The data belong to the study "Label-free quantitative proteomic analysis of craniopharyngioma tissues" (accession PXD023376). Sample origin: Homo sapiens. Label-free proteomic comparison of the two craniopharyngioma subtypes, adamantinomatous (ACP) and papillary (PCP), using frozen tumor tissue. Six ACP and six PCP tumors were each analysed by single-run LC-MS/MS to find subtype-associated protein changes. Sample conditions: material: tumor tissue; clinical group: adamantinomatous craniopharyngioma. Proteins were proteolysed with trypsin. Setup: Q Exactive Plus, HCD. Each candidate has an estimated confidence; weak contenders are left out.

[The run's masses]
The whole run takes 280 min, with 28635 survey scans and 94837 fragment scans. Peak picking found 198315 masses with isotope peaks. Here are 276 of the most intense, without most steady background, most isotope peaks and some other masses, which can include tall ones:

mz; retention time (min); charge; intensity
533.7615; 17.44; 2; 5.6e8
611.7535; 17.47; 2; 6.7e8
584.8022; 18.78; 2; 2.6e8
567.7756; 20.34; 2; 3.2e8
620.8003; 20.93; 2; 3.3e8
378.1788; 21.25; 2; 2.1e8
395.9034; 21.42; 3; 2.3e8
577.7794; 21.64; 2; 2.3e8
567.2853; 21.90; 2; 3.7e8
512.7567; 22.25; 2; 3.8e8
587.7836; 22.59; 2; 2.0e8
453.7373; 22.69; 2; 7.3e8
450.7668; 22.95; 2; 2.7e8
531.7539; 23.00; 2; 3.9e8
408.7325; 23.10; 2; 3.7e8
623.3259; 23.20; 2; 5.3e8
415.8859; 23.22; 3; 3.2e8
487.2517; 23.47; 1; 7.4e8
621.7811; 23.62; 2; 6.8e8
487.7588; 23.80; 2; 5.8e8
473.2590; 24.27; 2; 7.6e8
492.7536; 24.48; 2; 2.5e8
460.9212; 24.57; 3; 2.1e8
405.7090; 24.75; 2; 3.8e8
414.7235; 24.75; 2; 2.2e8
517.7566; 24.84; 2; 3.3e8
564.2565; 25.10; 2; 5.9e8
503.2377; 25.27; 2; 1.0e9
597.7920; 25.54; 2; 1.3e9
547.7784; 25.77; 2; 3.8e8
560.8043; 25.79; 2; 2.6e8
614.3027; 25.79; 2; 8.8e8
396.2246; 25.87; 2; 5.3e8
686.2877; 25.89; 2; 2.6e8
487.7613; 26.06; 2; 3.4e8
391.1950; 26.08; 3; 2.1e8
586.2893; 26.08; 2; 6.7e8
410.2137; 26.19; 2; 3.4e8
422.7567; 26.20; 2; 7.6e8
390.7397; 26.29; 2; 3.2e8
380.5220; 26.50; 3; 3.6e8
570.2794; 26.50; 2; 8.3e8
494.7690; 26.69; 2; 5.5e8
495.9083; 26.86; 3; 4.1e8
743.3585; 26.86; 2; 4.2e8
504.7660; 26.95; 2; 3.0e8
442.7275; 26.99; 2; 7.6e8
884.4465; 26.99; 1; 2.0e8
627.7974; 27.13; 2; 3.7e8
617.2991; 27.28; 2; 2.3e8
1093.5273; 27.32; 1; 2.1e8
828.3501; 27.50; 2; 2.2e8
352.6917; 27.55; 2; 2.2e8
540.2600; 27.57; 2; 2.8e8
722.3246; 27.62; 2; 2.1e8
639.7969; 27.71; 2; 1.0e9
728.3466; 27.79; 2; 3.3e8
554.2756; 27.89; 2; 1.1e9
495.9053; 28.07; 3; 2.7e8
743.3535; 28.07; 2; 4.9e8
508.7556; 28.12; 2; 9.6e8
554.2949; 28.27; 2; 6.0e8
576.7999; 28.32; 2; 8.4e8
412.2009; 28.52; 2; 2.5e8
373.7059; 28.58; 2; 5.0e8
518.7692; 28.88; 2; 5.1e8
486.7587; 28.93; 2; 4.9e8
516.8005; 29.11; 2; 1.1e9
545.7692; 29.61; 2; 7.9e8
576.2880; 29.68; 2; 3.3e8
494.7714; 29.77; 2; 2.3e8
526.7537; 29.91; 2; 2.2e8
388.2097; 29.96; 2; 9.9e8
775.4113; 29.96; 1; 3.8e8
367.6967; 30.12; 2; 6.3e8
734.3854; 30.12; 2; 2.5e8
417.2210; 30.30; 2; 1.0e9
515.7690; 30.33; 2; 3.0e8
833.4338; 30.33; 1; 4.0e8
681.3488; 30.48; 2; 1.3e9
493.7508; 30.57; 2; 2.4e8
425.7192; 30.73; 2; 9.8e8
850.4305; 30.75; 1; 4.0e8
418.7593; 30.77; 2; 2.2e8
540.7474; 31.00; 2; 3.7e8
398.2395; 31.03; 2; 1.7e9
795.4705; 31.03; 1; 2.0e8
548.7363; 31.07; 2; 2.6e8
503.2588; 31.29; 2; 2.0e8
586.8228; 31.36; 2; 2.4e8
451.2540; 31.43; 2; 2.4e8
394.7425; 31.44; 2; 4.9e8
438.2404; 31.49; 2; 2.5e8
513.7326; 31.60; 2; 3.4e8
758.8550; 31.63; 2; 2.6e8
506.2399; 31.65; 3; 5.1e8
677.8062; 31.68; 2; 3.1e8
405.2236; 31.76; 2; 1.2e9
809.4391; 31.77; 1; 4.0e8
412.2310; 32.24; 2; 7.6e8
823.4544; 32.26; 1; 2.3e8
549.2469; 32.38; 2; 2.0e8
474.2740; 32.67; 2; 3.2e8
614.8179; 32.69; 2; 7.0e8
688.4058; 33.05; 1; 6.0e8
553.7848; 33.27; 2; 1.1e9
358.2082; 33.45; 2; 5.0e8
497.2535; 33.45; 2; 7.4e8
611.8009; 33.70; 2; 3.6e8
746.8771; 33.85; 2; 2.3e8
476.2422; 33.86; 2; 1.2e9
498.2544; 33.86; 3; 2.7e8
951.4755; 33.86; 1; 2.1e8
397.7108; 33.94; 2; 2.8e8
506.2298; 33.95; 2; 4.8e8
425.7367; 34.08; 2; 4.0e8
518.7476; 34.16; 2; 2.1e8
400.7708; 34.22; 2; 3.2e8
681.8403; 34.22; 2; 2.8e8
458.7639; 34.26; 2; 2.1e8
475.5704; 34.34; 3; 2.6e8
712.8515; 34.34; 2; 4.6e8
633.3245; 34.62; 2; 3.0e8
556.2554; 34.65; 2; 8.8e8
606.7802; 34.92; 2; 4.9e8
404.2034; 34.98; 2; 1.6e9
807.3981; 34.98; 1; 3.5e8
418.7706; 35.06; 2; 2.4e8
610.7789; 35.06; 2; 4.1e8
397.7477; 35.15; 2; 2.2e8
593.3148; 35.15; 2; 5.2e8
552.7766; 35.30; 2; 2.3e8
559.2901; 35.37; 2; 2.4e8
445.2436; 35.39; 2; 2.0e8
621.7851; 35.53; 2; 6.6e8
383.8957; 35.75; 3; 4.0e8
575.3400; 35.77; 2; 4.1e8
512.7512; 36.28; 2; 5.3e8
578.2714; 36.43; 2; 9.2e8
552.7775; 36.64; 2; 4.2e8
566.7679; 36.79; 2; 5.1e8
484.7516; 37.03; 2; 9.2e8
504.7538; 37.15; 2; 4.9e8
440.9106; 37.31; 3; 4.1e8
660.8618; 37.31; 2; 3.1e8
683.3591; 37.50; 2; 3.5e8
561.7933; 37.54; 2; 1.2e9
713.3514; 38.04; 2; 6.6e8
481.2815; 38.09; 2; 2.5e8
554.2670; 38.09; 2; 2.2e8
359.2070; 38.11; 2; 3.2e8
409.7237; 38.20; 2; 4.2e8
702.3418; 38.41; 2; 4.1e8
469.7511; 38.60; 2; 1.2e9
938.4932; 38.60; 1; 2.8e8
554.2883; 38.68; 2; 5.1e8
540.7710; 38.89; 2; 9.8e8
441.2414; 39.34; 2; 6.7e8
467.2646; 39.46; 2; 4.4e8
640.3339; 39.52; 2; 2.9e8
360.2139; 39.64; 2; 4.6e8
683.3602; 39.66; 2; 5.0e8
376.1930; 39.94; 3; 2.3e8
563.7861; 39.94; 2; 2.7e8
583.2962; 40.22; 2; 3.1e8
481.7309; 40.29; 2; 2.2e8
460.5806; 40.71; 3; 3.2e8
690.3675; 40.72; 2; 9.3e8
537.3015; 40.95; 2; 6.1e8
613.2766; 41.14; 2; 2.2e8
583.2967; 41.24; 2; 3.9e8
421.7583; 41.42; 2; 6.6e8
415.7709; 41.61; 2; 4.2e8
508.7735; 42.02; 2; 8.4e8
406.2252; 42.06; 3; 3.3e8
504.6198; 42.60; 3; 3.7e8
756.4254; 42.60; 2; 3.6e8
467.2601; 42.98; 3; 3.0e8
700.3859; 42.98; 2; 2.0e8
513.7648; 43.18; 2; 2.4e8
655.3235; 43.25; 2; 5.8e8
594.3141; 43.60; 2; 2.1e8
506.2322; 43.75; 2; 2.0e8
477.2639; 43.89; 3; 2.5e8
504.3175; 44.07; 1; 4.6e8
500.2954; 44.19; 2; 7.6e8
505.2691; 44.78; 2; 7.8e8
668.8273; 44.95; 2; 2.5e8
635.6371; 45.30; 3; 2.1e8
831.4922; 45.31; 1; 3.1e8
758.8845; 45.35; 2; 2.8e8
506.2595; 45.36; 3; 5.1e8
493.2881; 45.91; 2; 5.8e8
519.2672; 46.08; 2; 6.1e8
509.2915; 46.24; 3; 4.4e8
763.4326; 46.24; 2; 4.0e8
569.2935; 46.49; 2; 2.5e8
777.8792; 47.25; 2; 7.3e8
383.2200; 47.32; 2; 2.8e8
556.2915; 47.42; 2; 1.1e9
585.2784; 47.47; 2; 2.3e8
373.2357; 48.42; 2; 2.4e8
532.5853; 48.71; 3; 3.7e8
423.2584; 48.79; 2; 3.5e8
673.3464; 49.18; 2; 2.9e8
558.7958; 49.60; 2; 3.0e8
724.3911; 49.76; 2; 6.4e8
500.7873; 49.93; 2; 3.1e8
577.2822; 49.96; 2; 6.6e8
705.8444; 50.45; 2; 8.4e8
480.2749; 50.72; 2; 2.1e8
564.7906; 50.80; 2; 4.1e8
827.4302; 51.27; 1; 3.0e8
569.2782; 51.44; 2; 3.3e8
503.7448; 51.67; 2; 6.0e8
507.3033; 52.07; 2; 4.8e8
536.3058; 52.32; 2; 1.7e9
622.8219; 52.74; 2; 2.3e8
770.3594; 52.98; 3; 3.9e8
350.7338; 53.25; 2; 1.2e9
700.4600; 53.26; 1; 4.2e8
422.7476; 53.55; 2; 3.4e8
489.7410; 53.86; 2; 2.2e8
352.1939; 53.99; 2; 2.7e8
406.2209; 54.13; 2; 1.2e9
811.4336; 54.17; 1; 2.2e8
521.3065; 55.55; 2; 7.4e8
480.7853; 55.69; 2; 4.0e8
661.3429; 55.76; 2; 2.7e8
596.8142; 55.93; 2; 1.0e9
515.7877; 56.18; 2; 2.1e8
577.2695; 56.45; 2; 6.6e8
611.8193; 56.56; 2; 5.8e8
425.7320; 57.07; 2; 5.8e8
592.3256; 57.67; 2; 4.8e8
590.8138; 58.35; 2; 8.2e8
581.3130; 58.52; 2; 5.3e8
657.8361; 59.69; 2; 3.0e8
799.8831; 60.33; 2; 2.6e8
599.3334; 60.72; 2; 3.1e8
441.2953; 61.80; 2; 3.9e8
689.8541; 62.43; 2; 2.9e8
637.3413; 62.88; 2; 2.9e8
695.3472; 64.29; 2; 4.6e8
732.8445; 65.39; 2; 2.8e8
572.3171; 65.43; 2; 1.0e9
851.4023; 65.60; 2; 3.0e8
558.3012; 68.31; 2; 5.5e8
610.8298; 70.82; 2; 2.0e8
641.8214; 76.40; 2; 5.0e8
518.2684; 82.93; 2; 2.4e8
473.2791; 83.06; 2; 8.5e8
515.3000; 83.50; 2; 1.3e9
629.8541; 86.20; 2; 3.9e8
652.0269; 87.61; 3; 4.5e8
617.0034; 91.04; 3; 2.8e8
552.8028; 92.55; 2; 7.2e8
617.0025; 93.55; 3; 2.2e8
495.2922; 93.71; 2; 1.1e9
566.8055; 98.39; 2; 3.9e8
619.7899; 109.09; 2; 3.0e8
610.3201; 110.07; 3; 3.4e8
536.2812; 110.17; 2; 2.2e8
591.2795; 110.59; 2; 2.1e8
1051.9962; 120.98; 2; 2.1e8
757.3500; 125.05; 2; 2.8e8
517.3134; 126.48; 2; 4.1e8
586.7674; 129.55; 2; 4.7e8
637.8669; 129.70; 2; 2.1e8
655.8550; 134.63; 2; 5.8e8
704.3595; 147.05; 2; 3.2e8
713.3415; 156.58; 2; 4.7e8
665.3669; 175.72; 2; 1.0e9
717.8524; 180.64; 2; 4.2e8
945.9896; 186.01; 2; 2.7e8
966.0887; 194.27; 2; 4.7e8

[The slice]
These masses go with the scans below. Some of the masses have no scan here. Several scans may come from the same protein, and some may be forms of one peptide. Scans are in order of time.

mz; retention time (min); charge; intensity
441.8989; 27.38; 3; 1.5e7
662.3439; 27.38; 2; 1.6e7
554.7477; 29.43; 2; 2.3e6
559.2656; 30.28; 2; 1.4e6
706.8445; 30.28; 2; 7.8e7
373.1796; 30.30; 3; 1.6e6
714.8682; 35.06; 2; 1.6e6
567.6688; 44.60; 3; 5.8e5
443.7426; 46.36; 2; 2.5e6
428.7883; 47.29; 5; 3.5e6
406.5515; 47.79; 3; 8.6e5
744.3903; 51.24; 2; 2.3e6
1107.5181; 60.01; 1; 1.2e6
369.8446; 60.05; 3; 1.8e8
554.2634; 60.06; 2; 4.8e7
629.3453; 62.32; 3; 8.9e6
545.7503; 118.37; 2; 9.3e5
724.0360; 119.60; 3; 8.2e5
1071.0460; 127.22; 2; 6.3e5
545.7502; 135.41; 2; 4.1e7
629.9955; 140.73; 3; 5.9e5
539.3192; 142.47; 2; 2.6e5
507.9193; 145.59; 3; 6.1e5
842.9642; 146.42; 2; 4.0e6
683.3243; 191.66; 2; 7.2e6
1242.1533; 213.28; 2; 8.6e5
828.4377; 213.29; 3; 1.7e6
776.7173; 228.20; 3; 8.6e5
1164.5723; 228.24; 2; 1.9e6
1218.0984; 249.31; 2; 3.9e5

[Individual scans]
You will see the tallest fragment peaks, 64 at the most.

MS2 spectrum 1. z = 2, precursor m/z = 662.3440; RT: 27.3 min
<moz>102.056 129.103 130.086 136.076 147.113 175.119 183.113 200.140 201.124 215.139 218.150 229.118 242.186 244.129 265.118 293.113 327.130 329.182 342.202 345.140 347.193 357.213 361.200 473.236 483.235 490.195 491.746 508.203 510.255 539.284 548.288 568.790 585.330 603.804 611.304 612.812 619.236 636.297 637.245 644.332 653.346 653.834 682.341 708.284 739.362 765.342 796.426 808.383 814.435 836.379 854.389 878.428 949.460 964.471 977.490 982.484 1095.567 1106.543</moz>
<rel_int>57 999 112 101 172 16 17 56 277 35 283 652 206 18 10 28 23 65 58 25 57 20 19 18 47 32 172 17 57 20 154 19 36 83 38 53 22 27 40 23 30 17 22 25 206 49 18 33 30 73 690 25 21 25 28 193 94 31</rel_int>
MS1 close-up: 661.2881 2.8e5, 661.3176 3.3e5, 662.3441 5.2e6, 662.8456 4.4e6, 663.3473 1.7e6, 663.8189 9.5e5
Call: VELKN(deam)GATYEAK
Probability: 99%
Source protein: Serine protease HTRA1 (HTRA1, Q92743)
Peak labels:
  102.056 imm E
  129.103 y1-H2O
  130.086 y1-NH3
  136.076 imm Y
  147.113 y1
  200.140 y2-H2O
  201.124 a2
  218.150 y2
  229.118 b2
  242.186 int(LK)
  244.129 int(KN(deam))
  265.118 int(TY)
  293.113 int(YE)
  329.182 y3-H2O
  342.202 b3
  345.140 int(N(deam)GAT)
  347.193 y3
  357.213 int(LKN(deam))
  483.235 y9-NH3²⁺
  491.746 y9²⁺
  510.255 y4
  539.284 y10-H2O²⁺
  548.288 y10²⁺
  585.330 b5
  603.804 y11-H2O²⁺
  611.304 y5
  612.812 y11²⁺
  653.834 precursor-NH3²⁺
  682.341 y6
  739.362 y7
  796.426 b8-H2O
  814.435 b8
  836.379 y8-H2O
  854.389 y8
  964.471 y9-H2O
  977.490 b9
  982.484 y9
  1095.567 y10
  1106.543 b10

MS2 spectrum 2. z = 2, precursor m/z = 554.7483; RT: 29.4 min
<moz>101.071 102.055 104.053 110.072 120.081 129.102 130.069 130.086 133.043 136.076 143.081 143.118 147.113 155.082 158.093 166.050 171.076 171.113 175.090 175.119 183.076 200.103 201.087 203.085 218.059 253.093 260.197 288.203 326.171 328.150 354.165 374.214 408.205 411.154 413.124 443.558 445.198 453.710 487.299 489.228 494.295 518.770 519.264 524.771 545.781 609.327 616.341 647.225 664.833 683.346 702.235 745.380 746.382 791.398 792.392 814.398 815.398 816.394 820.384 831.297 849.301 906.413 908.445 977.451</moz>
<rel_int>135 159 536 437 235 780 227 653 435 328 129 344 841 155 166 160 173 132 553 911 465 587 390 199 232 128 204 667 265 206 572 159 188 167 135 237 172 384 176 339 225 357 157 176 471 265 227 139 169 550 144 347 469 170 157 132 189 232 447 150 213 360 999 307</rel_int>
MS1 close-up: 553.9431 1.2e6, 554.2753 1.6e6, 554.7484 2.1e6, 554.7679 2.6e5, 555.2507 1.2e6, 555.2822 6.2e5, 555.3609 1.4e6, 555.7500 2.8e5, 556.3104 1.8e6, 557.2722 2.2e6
Call: MAC(cam)HDSFLK
Probability: 99%
Source protein: Protein S100-A11 (S100A11, P31949)
Peak labels:
  104.053 imm M
  110.072 imm H
  120.081 imm F
  129.102 y1-H2O
  130.086 y1-NH3
  133.043 imm C(cam)
  147.113 y1
  175.090 a2
  203.085 b2
  260.197 y2
  413.124 int(C(cam)HD)
  445.198 y7-NH3²⁺
  453.710 y7²⁺
  489.228 y8²⁺
  494.295 y4
  609.327 y5
  702.235 b6
  746.382 y6
  831.297 b7-H2O
  849.301 b7
  906.413 y7
  977.451 y8

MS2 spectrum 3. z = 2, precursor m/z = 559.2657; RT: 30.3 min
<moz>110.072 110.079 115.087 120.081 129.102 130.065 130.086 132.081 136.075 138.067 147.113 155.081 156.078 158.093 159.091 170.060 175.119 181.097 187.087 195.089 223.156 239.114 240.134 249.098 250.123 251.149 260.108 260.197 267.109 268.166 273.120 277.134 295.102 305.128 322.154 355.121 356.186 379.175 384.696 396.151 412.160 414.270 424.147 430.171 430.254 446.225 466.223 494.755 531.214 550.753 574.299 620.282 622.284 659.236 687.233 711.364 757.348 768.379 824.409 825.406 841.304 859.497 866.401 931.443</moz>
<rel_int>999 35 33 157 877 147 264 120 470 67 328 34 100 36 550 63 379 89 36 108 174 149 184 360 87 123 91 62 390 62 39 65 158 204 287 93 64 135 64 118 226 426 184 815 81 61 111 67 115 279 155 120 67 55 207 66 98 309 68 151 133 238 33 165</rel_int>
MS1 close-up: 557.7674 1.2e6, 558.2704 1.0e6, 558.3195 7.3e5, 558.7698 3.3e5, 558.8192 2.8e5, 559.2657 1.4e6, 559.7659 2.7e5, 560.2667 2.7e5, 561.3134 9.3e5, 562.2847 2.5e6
Call: WYGHC(cam)PGLK
Probability: 99%
Source protein: Pyruvate dehydrogenase E1 component subunit beta, mitochondrial (PDHB, P11177)
Peak labels:
  110.072 imm H
  129.102 y1-H2O
  130.086 y1-NH3
  136.075 imm Y
  147.113 y1
  159.091 imm W
  260.197 y2
  268.166 int(PGL)
  322.154 a2
  356.186 y6²⁺
  379.175 a3
  384.696 y7²⁺
  414.270 y4
  466.223 y8²⁺
  550.753 precursor-NH3²⁺
  574.299 y5
  711.364 y6
  768.379 y7
  931.443 y8

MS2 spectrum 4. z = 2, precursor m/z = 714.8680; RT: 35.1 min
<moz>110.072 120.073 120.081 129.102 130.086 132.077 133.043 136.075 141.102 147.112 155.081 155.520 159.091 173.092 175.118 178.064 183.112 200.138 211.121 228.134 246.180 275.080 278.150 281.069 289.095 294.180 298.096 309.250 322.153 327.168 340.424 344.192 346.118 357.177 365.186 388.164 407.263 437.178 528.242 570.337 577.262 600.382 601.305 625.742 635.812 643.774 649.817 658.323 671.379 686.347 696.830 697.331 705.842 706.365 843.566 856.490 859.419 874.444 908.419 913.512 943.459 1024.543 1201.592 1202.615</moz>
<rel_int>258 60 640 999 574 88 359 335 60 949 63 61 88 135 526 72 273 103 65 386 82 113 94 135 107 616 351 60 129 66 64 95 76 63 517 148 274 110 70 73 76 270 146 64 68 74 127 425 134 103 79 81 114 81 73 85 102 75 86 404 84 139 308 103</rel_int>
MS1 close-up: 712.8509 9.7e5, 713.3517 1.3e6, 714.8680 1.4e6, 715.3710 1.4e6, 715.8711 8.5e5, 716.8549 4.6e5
Call: INC(cam)QGK(cam)TYLFK
Probability: 90%
Source protein: Vitronectin (VTN, P04004)
Peak labels:
  120.081 imm F
  129.102 y1-H2O
  130.086 y1-NH3
  133.043 imm C(cam)
  136.075 imm Y
  147.112 y1
  200.138 a2
  228.134 b2
  275.080 int(NC(cam))
  289.095 int(C(cam)Q)
  294.180 y2
  344.192 int(GK(cam)T)
  346.118 int(C(cam)QG)
  388.164 b3
  407.263 y3
  601.305 y9²⁺
  649.817 y10-NH3²⁺
  658.323 y10²⁺
  671.379 y5
  856.490 y6
  913.512 y7
  1024.543 y8-NH3
  1201.592 y9

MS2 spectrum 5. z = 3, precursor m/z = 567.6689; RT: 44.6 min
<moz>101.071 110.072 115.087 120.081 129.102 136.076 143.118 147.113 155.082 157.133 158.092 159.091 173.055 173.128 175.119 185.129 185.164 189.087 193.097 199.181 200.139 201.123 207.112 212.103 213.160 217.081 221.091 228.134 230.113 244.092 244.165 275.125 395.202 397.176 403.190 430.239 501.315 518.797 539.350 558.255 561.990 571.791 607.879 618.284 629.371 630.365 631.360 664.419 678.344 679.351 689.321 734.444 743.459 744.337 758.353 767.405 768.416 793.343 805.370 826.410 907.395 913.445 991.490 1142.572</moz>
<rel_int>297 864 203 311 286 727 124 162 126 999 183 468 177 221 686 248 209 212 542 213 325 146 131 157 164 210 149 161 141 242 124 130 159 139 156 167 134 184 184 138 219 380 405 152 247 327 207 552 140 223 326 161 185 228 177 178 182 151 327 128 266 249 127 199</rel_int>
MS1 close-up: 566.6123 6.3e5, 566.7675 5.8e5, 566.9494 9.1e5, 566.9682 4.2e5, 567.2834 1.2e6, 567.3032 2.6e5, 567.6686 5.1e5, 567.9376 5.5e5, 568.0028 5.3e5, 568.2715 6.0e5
Call: SERLHRPPVIVLQR with an M+1 precursor
Probability: 40%
Source protein: Serine protease HTRA1 (HTRA1, Q92743), if the peptide is right
Peak labels:
  101.071 imm Q
  110.072 imm H
  158.092 y1-NH3
  175.119 y1
  189.087 a2
  217.081 b2
  539.350 y9²⁺
  607.879 y10²⁺
  664.419 y11²⁺

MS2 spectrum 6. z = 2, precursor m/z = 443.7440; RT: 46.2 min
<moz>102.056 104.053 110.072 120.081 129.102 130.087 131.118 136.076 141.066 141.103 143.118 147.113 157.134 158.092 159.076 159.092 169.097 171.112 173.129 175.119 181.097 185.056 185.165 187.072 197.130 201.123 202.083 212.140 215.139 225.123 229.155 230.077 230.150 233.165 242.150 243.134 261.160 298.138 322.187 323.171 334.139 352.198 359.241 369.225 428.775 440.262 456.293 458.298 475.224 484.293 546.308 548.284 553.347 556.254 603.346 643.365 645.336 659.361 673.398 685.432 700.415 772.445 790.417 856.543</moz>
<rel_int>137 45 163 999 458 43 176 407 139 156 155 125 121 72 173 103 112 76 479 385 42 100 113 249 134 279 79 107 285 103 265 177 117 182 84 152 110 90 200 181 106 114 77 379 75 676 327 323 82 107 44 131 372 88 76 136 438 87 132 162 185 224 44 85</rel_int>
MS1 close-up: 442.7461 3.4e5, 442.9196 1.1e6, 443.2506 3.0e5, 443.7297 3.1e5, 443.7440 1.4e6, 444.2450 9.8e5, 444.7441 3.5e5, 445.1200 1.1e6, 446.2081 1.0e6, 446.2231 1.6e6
Call: GEFLAPPR
Probability: 99%
Source protein: LIM domain only protein 7 (LMO7, Q8WWI1)
Peak labels:
  102.056 imm E
  120.081 imm F
  158.092 y1-NH3
  159.076 a2
  175.119 y1
  187.072 b2
  334.139 b3
  352.198 y3-NH3
  369.225 y3
  440.262 y4
  553.347 y5
  700.415 y6

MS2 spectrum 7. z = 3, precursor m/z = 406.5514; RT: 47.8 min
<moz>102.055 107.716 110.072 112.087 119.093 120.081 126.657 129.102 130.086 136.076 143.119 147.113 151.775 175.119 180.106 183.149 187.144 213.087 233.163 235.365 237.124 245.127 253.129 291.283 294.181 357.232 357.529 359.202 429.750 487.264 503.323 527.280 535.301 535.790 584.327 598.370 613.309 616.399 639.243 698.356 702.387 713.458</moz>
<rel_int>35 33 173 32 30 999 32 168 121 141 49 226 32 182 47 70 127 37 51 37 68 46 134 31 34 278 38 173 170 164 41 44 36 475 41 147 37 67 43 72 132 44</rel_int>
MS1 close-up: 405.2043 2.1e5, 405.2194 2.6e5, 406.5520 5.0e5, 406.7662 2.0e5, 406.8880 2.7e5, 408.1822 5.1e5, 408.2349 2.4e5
Call: FPN(deam)RPFVPSR
Probability: 99%
Source protein: Odontogenesis associated phosphoprotein (ODAPH, Q17RF5)
Peak labels:
  112.087 imm R-NH3
  120.081 imm F
  175.119 y1
  180.106 y3²⁺
  213.087 int(PN(deam))
  245.127 b2
  357.529 y9³⁺
  359.202 y3
  429.750 y7²⁺
  487.264 y8²⁺
  527.280 y9-NH3²⁺
  535.790 y9²⁺
  613.309 b5
  702.387 y6

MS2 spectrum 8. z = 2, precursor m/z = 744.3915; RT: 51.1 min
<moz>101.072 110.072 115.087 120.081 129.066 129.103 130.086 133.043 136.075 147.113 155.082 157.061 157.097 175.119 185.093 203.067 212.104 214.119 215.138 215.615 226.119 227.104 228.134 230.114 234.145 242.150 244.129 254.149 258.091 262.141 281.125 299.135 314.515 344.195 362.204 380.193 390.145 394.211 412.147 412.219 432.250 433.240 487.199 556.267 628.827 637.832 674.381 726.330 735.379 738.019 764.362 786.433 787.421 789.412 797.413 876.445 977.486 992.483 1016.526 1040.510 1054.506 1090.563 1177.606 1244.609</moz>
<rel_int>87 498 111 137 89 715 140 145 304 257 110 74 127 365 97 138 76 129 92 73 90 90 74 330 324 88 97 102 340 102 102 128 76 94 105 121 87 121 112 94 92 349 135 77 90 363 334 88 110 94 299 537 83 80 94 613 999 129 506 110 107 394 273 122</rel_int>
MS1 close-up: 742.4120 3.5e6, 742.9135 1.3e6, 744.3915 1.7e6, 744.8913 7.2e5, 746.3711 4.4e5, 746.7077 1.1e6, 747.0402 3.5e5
Call: VGGPSLTSDLQAQSK
Probability: 99%
Source protein: Vitronectin (VTN, P04004)
Peak labels:
  101.072 imm Q
  129.103 a2
  130.086 y1-NH3
  147.113 y1
  155.082 int(GP)
  157.097 b2
  185.093 int(PS)
  203.067 int(SD)
  212.104 int(GGP)
  214.119 b3
  215.138 int(LT)
  234.145 y2
  242.150 int(LQ)
  299.135 int(GGPS)
  344.195 y3-H2O
  362.204 y3
  380.193 b5-H2O
  433.240 y4
  628.827 y12-H2O²⁺
  637.832 y12²⁺
  674.381 y6
  735.379 precursor-H2O²⁺
  789.412 y7
  876.445 y8
  977.486 y9
  1090.563 y10
  1177.606 y11

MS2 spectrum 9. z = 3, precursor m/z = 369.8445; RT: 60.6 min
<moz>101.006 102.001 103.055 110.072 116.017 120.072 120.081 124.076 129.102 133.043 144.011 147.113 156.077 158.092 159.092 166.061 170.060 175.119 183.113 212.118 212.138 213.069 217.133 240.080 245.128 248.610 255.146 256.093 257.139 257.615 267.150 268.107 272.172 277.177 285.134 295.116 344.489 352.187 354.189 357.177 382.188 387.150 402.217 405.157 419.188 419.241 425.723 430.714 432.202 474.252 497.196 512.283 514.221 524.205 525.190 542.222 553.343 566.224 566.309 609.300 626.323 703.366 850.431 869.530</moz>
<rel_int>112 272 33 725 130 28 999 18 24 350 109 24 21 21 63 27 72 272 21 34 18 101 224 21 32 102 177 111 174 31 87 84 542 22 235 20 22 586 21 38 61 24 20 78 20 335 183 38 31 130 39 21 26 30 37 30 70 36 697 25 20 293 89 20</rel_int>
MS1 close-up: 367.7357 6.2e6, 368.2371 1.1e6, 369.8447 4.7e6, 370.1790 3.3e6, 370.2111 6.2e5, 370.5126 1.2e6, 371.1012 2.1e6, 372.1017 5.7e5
Call: C(cam)PFHFFPR
Probability: 99%
Source protein: Odontogenesis associated phosphoprotein (ODAPH, Q17RF5)
Peak labels:
  110.072 imm H
  120.081 imm F
  133.043 a1
  158.092 y1-NH3
  175.119 y1
  217.133 int(PF-CO)
  240.080 b2-H2O
  245.128 int(PF)
  255.146 y2-NH3
  257.139 int(FH-CO)
  272.172 y2
  285.134 int(FH)
  352.187 y5²⁺
  382.188 int(PFH)
  387.150 b3-H2O
  402.217 y3-NH3
  405.157 b3
  419.241 y3
  425.723 y6²⁺
  432.202 int(FHF)
  474.252 y7²⁺
  514.221 a4
  524.205 b4-H2O
  542.222 b4
  566.309 y4
  703.366 y5
  850.431 y6

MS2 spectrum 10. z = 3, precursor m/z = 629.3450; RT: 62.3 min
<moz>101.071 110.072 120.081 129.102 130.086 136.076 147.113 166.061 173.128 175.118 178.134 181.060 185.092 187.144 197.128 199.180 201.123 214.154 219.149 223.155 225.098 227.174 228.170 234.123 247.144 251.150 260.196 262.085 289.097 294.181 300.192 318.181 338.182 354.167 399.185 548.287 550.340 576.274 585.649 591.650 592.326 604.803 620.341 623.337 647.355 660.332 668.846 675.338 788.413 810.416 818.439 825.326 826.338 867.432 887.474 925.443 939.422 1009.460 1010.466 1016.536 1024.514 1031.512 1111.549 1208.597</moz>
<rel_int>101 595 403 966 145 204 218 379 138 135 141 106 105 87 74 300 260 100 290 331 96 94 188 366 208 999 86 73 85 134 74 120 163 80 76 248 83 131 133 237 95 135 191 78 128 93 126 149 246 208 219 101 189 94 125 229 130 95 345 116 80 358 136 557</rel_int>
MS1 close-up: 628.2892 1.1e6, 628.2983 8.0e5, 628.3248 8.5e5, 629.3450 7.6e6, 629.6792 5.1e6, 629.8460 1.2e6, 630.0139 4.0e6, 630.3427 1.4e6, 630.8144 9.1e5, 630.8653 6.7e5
Call: LHSLVKPSVDYVC(cam)QLK
Probability: 99%
Source protein: Glutathione S-transferase LANCL1 (LANCL1, O43813)
Peak labels:
  101.071 imm Q
  110.072 imm H
  129.102 y1-H2O
  130.086 y1-NH3
  136.076 imm Y
  147.113 y1
  173.128 int(SL-CO)
  185.092 int(PS)
  201.123 int(SL)
  223.155 a2
  225.098 int(HS)
  228.170 int(VK)
  251.150 b2
  260.196 y2
  289.097 int(C(cam)Q)
  300.192 int(SLV)
  338.182 b3
  399.185 int(PSVD)
  548.287 y4
  550.340 b5
  591.650 y15³⁺
  604.803 y10²⁺
  620.341 b11²⁺
  623.337 precursor-H2O³⁺
  647.355 y5
  660.332 y11-NH3²⁺
  668.846 y11²⁺
  810.416 y6
  818.439 y14²⁺
  925.443 y7
  1024.514 y8
  1111.549 y9
  1208.597 y10

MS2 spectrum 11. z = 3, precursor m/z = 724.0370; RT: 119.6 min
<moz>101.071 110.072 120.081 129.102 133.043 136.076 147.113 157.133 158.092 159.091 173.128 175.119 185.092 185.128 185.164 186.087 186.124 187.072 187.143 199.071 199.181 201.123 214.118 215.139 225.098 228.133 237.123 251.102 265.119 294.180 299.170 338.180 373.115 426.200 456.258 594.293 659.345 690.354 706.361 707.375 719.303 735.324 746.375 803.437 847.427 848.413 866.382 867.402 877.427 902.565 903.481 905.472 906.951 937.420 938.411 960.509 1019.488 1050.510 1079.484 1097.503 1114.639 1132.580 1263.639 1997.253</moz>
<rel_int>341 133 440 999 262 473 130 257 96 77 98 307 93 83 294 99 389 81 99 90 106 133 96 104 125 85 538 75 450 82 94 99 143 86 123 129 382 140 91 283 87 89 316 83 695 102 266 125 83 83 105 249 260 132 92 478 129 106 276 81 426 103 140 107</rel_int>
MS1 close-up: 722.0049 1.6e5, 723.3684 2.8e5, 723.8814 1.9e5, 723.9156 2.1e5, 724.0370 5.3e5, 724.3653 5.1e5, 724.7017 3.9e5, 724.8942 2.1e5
Call: SHIQQIC(cam)ETILTSGENLAR
Probability: 99%
Source protein: Glutathione S-transferase LANCL1 (LANCL1, O43813)
Peak labels:
  101.071 imm Q
  110.072 imm H
  133.043 imm C(cam)
  158.092 y1-NH3
  175.119 y1
  225.098 b2
  299.170 int(NLA)
  338.180 b3
  456.258 y4-NH3
  594.293 b5
  659.345 y6
  690.354 b6-NH3
  707.375 b6
  746.375 y7
  847.427 y8
  867.402 b7
  960.509 y9
  1079.484 b9-H2O
  1097.503 b9

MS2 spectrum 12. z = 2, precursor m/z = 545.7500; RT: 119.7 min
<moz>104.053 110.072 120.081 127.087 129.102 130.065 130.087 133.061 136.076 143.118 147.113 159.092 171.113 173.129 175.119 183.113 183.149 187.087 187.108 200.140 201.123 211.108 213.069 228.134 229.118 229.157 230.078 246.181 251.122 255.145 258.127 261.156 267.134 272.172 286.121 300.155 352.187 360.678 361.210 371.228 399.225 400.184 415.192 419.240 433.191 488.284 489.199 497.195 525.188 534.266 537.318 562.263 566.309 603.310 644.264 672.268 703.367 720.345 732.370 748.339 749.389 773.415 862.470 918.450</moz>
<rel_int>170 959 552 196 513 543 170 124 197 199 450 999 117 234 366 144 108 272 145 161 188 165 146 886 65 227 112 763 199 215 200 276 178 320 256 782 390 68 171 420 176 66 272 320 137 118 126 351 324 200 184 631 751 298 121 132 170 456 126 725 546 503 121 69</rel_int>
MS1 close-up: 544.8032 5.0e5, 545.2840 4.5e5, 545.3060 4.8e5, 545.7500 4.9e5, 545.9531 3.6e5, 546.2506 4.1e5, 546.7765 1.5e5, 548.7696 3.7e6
Against scan 9, this peptide measures about 17.03 Da lighter. The peaks in common include scan 9's y1, y2, y3, y4, y5 and y5²⁺. Moved by the same mass: scan 9's b4 to 525.188.
Call: C(pyrocam)PFHFFPR
Probability: 70%
Source protein: Odontogenesis associated phosphoprotein (ODAPH, Q17RF5), if the peptide is right
Peak labels:
  110.072 imm H
  120.081 imm F
  175.119 y1
  213.069 a2
  255.145 y2-NH3
  272.172 y2
  352.187 y5²⁺
  419.240 y3
  497.195 a4
  525.188 b4
  566.309 y4
  703.367 y5

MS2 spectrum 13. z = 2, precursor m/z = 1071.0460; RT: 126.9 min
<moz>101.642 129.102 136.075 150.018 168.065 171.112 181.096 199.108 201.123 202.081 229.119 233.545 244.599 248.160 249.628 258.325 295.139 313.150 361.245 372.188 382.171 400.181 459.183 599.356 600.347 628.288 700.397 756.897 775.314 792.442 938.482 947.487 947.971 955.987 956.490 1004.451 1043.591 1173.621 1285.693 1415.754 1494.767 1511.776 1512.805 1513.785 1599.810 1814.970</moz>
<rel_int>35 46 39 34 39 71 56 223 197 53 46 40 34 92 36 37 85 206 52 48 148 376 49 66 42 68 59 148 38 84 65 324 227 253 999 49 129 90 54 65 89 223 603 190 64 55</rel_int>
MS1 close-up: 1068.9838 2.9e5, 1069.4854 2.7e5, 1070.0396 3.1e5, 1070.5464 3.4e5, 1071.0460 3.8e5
Call: not identified

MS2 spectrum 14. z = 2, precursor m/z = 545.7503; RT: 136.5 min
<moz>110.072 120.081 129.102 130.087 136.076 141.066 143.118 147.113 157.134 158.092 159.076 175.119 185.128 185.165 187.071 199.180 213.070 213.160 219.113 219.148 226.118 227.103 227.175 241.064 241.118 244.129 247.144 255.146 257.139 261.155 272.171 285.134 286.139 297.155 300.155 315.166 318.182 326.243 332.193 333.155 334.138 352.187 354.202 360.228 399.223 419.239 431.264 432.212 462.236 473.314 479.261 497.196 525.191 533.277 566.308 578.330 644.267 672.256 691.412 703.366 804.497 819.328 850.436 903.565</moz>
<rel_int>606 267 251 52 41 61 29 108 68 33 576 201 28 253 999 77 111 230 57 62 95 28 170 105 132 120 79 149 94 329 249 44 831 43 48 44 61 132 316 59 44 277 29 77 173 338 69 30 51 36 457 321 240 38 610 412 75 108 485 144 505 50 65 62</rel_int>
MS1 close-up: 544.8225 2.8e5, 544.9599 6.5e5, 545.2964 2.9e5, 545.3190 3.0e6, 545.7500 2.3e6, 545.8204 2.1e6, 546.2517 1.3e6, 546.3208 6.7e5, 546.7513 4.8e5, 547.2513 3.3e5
Relative to scan 9, the neutral mass is about 17.03 Da lighter. Recurring here: that scan's y1, y2, y3, y4, y5, y5²⁺ and y6. Shifted by that mass: that scan's b4 to 525.191.
Call: C(pyrocam)PFHFFPR
Probability: 75%
Source protein: Odontogenesis associated phosphoprotein (ODAPH, Q17RF5), if the peptide is right
Peak labels:
  110.072 imm H
  120.081 imm F
  158.092 y1-NH3
  175.119 y1
  213.070 a2
  241.064 b2
  255.146 y2-NH3
  272.171 y2
  352.187 y5²⁺
  419.239 y3
  497.196 a4
  525.191 b4
  566.308 y4
  644.267 a5
  672.256 b5
  703.366 y5
  819.328 b6
  850.436 y6

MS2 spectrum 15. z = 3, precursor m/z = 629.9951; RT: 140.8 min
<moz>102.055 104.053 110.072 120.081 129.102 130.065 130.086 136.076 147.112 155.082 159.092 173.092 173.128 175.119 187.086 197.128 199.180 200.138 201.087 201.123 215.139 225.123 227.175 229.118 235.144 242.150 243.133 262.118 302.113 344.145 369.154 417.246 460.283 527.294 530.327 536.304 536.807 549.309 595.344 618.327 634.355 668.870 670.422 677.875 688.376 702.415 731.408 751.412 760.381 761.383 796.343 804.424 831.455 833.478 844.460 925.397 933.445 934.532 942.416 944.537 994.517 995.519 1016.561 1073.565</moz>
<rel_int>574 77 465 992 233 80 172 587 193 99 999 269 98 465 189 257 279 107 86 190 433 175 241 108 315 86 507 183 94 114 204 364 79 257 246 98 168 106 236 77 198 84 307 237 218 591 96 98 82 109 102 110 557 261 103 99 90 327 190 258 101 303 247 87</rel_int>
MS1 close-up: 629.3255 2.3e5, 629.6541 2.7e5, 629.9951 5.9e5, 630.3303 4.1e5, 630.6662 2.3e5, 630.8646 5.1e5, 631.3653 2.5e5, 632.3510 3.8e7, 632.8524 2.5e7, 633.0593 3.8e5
Call: EAWFSPVHTYPLLATR
Probability: 99%
Source protein: Beta-1-syntrophin (SNTB1, Q13884)
Peak labels:
  102.055 a1
  110.072 imm H
  120.081 imm F
  136.076 imm Y
  159.092 imm W
  173.092 a2
  175.119 y1
  197.128 int(PV)
  199.180 int(LL-CO)
  201.087 b2
  227.175 int(LL)
  369.154 b3-H2O
  417.246 y7²⁺
  460.283 y4
  527.294 y9-H2O²⁺
  536.304 y9²⁺
  634.355 y11²⁺
  668.870 y12-H2O²⁺
  670.422 y6
  677.875 y12²⁺
  751.412 y13²⁺
  833.478 y7
  844.460 y14²⁺
  934.532 y8

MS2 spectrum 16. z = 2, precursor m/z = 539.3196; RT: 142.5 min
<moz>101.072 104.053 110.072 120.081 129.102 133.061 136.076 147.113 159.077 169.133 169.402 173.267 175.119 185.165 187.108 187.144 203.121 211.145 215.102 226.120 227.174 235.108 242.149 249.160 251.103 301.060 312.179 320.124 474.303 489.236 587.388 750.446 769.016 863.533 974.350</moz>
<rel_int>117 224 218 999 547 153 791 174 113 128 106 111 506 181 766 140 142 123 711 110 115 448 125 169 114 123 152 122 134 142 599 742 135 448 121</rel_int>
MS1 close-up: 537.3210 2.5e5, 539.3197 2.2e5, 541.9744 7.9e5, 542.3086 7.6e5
Call: DVLYLSVIR
Probability: 99%
Source protein: Ceramide transfer protein (CERT1, Q9Y5P4)
Peak labels:
  136.076 imm Y
  175.119 y1
  187.108 a2
  215.102 b2
  474.303 y4
  587.388 y5
  750.446 y6
  863.533 y7

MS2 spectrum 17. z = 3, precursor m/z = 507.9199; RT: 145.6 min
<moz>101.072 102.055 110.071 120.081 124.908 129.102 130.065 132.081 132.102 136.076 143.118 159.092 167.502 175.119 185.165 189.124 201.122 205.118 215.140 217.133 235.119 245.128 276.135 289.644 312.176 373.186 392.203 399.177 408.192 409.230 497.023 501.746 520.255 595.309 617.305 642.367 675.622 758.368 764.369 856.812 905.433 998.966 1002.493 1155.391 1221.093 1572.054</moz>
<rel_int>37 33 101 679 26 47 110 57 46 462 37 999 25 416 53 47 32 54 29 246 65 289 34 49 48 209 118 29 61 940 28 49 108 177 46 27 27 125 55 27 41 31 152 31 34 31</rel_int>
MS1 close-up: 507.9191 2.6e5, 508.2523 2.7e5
Call: FPFQPFYWPHR
Probability: 98%
Source protein: Odontogenesis associated phosphoprotein (ODAPH, Q17RF5)
Peak labels:
  101.072 imm Q
  110.071 imm H
  120.081 imm F
  136.076 imm Y
  159.092 imm W
  175.119 y1
  205.118 y3²⁺
  217.133 a2
  235.119 int(PH)
  245.128 b2
  276.135 int(FQ)
  289.644 y4-NH3²⁺
  312.176 y2
  373.186 int(PFQ)
  408.192 int(PFY)
  409.230 y3
  501.746 y7²⁺
  520.255 b4
  595.309 y4
  617.305 b5
  758.368 y5
  764.369 b6
  905.433 y6
  1002.493 y7

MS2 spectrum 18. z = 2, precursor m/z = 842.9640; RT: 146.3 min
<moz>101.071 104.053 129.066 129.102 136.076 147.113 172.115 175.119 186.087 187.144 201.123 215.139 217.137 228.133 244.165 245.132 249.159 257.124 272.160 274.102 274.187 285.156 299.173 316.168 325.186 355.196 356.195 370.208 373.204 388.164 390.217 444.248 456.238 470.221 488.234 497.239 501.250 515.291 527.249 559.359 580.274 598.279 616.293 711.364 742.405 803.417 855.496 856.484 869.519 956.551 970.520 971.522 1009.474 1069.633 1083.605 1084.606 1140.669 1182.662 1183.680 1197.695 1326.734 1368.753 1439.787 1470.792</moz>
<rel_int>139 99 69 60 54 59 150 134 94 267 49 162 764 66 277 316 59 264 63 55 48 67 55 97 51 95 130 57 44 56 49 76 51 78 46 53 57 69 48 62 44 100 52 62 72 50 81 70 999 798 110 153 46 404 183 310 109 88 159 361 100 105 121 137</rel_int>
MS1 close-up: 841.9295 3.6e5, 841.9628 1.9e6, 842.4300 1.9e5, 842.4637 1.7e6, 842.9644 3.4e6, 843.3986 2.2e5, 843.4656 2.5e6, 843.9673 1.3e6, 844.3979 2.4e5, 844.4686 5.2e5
Call: TLGSEGALSPGGVASLLR
Probability: 99%
Source protein: Complement C4-A (C4A, P0C0L4) (or a close relative)
Peak labels:
  101.071 int(GA-CO)
  129.066 int(GA)
  175.119 y1
  187.144 a2
  201.123 int(LS)
  215.139 b2
  228.133 int(GVA)
  244.165 a3
  272.160 b3
  274.102 int(GSE)
  285.156 int(GGVA)
  355.196 int(LSPG)
  470.221 b5-H2O
  488.234 b5
  527.249 b6-H2O
  559.359 y5
  598.279 b7-H2O
  616.293 b7
  711.364 b8-H2O
  869.519 y9
  956.551 y10
  1069.633 y11
  1140.669 y12
  1197.695 y13
  1326.734 y14
  1470.792 y16

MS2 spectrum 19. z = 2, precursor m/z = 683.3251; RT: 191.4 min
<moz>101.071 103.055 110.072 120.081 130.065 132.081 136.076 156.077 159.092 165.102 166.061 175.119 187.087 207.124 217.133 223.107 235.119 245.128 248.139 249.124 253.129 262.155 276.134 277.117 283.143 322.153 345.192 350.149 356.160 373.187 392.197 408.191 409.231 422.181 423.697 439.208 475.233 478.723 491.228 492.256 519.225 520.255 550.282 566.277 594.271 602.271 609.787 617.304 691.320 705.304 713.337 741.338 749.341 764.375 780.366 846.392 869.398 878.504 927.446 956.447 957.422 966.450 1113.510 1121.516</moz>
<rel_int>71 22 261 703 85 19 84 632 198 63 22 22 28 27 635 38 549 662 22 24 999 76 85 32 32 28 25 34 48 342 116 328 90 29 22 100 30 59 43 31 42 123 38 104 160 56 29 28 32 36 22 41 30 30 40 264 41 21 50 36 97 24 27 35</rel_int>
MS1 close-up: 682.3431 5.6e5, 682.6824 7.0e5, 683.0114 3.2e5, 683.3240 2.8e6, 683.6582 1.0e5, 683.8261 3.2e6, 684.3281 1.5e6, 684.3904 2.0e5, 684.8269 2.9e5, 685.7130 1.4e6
Compared with scan 17, this peptide measures about 156.10 Da lighter. Shared peaks include scan 17's b2, b4, b5 and b6. Moved by the same mass: that scan's y2 to 156.077 (y1 here), y3 to 253.129 (y2 here), y4 to 439.208 (y3 here), y5 to 602.271 (y4 here), y6 to 749.341 (y5 here).
Call: FPFQPFYWPH
Probability: 99%
Source protein: Odontogenesis associated phosphoprotein (ODAPH, Q17RF5)
Peak labels:
  101.071 imm Q
  110.072 imm H
  120.081 imm F
  136.076 imm Y
  156.077 y1
  159.092 imm W
  217.133 a2
  235.119 y2-H2O
  245.128 b2
  248.139 int(FQ-CO)
  253.129 y2
  276.134 int(FQ)
  322.153 int(YW-CO)
  350.149 int(YW)
  373.187 int(PFQ)
  392.197 b3
  408.191 int(PFY)
  423.697 y6²⁺
  439.208 y3
  492.256 a4
  520.255 b4
  594.271 int(PFYW)
  602.271 y4
  609.787 y9²⁺
  617.304 b5
  691.320 int(PFYWP)
  749.341 y5
  764.375 b6
  780.366 int(PFQPFY)
  846.392 y6
  927.446 b7
  957.422 y7-NH3
  1113.510 b8
  1121.516 y8

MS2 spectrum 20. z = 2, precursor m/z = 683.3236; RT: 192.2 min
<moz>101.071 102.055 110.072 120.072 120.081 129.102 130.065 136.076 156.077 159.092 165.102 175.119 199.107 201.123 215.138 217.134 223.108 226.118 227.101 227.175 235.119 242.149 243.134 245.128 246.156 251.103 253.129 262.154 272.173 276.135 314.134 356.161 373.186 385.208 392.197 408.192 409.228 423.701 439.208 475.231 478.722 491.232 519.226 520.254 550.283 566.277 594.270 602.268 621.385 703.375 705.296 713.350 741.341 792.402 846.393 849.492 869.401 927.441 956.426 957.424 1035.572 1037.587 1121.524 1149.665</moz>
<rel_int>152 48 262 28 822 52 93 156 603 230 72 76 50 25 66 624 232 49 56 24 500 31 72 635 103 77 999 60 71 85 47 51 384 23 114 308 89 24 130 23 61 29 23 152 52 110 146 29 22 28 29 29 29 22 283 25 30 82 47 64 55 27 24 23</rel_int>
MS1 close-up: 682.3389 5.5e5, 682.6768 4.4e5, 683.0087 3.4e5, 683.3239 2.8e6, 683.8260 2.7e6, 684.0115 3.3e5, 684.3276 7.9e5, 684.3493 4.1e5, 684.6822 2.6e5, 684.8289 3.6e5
Same precursor as scan 19. Shared peaks include that scan's b7, y1, y2, y3, y4, y6, y6²⁺ and y8.
Call: FPFQPFYWPH
Probability: 99%
Source protein: Odontogenesis associated phosphoprotein (ODAPH, Q17RF5)
Peak labels:
  101.071 imm Q
  110.072 imm H
  120.081 imm F
  136.076 imm Y
  156.077 y1
  159.092 imm W
  217.134 a2
  226.118 int(QP)
  235.119 y2-H2O
  245.128 b2
  253.129 y2
  276.135 int(FQ)
  373.186 int(PFQ)
  392.197 b3
  408.192 int(PFY)
  423.701 y6²⁺
  439.208 y3
  520.254 b4
  594.270 int(PFYW)
  602.268 y4
  846.393 y6
  927.441 b7
  957.424 y7-NH3
  1121.524 y8

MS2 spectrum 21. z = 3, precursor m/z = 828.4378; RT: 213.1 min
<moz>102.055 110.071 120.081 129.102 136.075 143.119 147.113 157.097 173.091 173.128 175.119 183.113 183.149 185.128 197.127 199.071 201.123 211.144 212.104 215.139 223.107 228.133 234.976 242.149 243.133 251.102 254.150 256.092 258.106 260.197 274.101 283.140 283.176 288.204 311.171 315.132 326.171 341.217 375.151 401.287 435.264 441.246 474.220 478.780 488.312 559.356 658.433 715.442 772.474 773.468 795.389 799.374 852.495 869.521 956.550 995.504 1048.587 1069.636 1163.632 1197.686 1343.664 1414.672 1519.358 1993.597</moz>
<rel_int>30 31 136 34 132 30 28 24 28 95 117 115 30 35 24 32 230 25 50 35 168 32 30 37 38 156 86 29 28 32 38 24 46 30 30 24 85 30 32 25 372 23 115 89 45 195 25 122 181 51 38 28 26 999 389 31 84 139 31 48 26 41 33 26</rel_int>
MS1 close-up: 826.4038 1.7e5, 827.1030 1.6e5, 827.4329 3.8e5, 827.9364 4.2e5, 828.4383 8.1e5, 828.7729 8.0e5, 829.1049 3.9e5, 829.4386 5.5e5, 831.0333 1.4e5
Relative to scan 18, this peptide measures about 798.38 Da heavier. Recurring here: that scan's y1, y5, y9, y10, y11 and y13. Moved by the same mass: scan 18's b7 to 1414.672 (b15 here).
Call: VTASDPLDTLGSEGALSPGGVASLLR
Probability: 99%
Source protein: Complement C4-A (C4A, P0C0L4) (or a close relative)
Peak labels:
  102.055 imm E
  129.102 int(GV-CO)
  157.097 int(GV)
  173.091 int(TA)
  173.128 a2
  175.119 y1
  183.113 b2-H2O
  183.149 int(PL-CO)
  185.128 int(AL)
  197.127 int(TL-H2O)
  201.123 b2
  211.144 int(PL)
  212.104 int(PGG)
  215.139 int(TL)
  228.133 int(GVA)
  242.149 int(GAL)
  254.150 b3-H2O
  256.092 int(ASD-H2O)
  258.106 int(EGA)
  274.101 int(ASD)
  288.204 y2
  311.171 int(PGGV)
  326.171 int(DPL)
  375.151 int(TASD)
  401.287 y3
  435.264 y9²⁺
  474.220 b5
  478.780 y10²⁺
  559.356 y5
  715.442 y7
  772.474 y8
  852.495 y9-NH3
  869.521 y9
  956.550 y10
  995.504 b10-H2O
  1069.636 y11
  1197.686 y13
  1414.672 b15

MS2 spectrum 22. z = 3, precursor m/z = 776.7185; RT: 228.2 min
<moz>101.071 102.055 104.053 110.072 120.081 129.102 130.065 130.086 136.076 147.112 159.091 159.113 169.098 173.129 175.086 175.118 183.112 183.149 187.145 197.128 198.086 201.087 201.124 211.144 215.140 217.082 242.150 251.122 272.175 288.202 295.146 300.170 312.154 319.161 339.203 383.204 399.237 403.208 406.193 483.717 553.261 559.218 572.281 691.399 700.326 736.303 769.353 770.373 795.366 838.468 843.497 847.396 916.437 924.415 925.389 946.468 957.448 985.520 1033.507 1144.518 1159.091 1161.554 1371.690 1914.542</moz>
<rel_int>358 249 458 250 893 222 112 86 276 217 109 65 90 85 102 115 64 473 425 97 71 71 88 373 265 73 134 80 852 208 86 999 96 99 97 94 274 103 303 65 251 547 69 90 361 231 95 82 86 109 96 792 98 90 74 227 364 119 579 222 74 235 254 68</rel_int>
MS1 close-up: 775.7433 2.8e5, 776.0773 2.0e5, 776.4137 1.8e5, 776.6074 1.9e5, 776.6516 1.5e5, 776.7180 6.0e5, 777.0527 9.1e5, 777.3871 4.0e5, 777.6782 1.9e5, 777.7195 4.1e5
Call: WLVPATC(cam)EPIQSVFFFSGDK
Probability: 99%
Source protein: Vitronectin (VTN, P04004)
Peak labels:
  101.071 imm Q
  102.055 imm E
  120.081 imm F
  129.102 y1-H2O
  130.086 y1-NH3
  147.112 y1
  159.091 imm W
  169.098 int(PA)
  183.149 int(PI-CO)
  197.128 int(VP)
  211.144 int(PI)
  242.150 int(IQ)
  272.175 a2
  300.170 b2
  319.161 y3
  339.203 int(PIQ)
  399.237 b3
  406.193 y4
  553.261 y5
  559.218 int(PATC(cam)E)
  572.281 y10-H2O²⁺
  700.326 y6
  847.396 y7
  946.468 y8
  957.448 b8
  1033.507 y9
  1144.518 y10-NH3
  1161.554 y10
  1371.690 y12

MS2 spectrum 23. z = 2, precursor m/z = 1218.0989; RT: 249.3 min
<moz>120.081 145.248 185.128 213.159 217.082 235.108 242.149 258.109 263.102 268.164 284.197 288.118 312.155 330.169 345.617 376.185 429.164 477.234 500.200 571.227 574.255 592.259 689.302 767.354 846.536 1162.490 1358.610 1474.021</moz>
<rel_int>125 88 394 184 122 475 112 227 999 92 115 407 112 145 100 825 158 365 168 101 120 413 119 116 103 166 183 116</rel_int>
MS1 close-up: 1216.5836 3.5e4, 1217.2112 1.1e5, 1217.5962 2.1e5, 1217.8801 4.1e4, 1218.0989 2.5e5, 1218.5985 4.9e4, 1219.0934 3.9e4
Call: none found

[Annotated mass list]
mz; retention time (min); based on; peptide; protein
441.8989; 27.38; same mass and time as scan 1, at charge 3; VELKN(deam)GATYEAK; HTRA1
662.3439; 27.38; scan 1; VELKN(deam)GATYEAK; HTRA1
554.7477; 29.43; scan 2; MAC(cam)HDSFLK; S100A11
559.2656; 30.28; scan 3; WYGHC(cam)PGLK; PDHB
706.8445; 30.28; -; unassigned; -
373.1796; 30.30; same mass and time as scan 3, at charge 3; WYGHC(cam)PGLK; PDHB
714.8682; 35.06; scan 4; INC(cam)QGK(cam)TYLFK; VTN
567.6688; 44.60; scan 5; SERLHRPPVIVLQR with an M+1 precursor (only a guess); HTRA1, if the peptide is right
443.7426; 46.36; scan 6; GEFLAPPR; LMO7
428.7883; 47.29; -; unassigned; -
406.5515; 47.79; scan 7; FPN(deam)RPFVPSR; ODAPH
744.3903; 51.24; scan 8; VGGPSLTSDLQAQSK; VTN
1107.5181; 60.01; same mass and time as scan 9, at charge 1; C(cam)PFHFFPR; ODAPH
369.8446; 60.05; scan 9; C(cam)PFHFFPR; ODAPH
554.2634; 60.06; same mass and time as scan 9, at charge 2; C(cam)PFHFFPR; ODAPH
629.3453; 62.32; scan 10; LHSLVKPSVDYVC(cam)QLK; LANCL1
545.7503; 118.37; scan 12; C(pyrocam)PFHFFPR (uncertain); ODAPH, if the peptide is right
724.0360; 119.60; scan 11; SHIQQIC(cam)ETILTSGENLAR; LANCL1
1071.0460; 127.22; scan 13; unassigned; -
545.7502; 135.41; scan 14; C(pyrocam)PFHFFPR (uncertain); ODAPH, if the peptide is right
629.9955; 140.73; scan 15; EAWFSPVHTYPLLATR; SNTB1
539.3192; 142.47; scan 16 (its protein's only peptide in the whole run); DVLYLSVIR; CERT1 (rests on one peptide)
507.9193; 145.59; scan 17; FPFQPFYWPHR; ODAPH
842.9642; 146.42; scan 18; TLGSEGALSPGGVASLLR; C4A (or a close relative)
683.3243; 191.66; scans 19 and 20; FPFQPFYWPH; ODAPH
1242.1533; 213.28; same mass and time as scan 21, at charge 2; VTASDPLDTLGSEGALSPGGVASLLR; C4A (or a close relative)
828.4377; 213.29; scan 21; VTASDPLDTLGSEGALSPGGVASLLR; C4A (or a close relative)
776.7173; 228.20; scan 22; WLVPATC(cam)EPIQSVFFFSGDK; VTN
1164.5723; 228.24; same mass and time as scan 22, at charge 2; WLVPATC(cam)EPIQSVFFFSGDK; VTN
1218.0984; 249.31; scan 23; unassigned; -

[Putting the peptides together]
- Scans 4, 8 and 22: 3 peptides of Vitronectin (VTN, P04004). These scans cover residues 93-107, 213-223 and 424-443 of its 478 residues.
- Scans 7, 9, 17, 19 and 20: 4 peptides of Odontogenesis associated phosphoprotein (ODAPH, Q17RF5). These scans cover residues 70-77, 85-94 and 99-109 of its 130 residues. Scans 12 and 14 may belong here too.
- Scans 10 and 11: 2 peptides of Glutathione S-transferase LANCL1 (LANCL1, O43813). These scans cover residues 177-195 and 240-255 of its 399 residues.
- Scans 18 and 21: 2 peptides of Complement C4-A (C4A, P0C0L4). These scans cover residues 980-1005 of its 1744 residues. Each could also come from a close relative.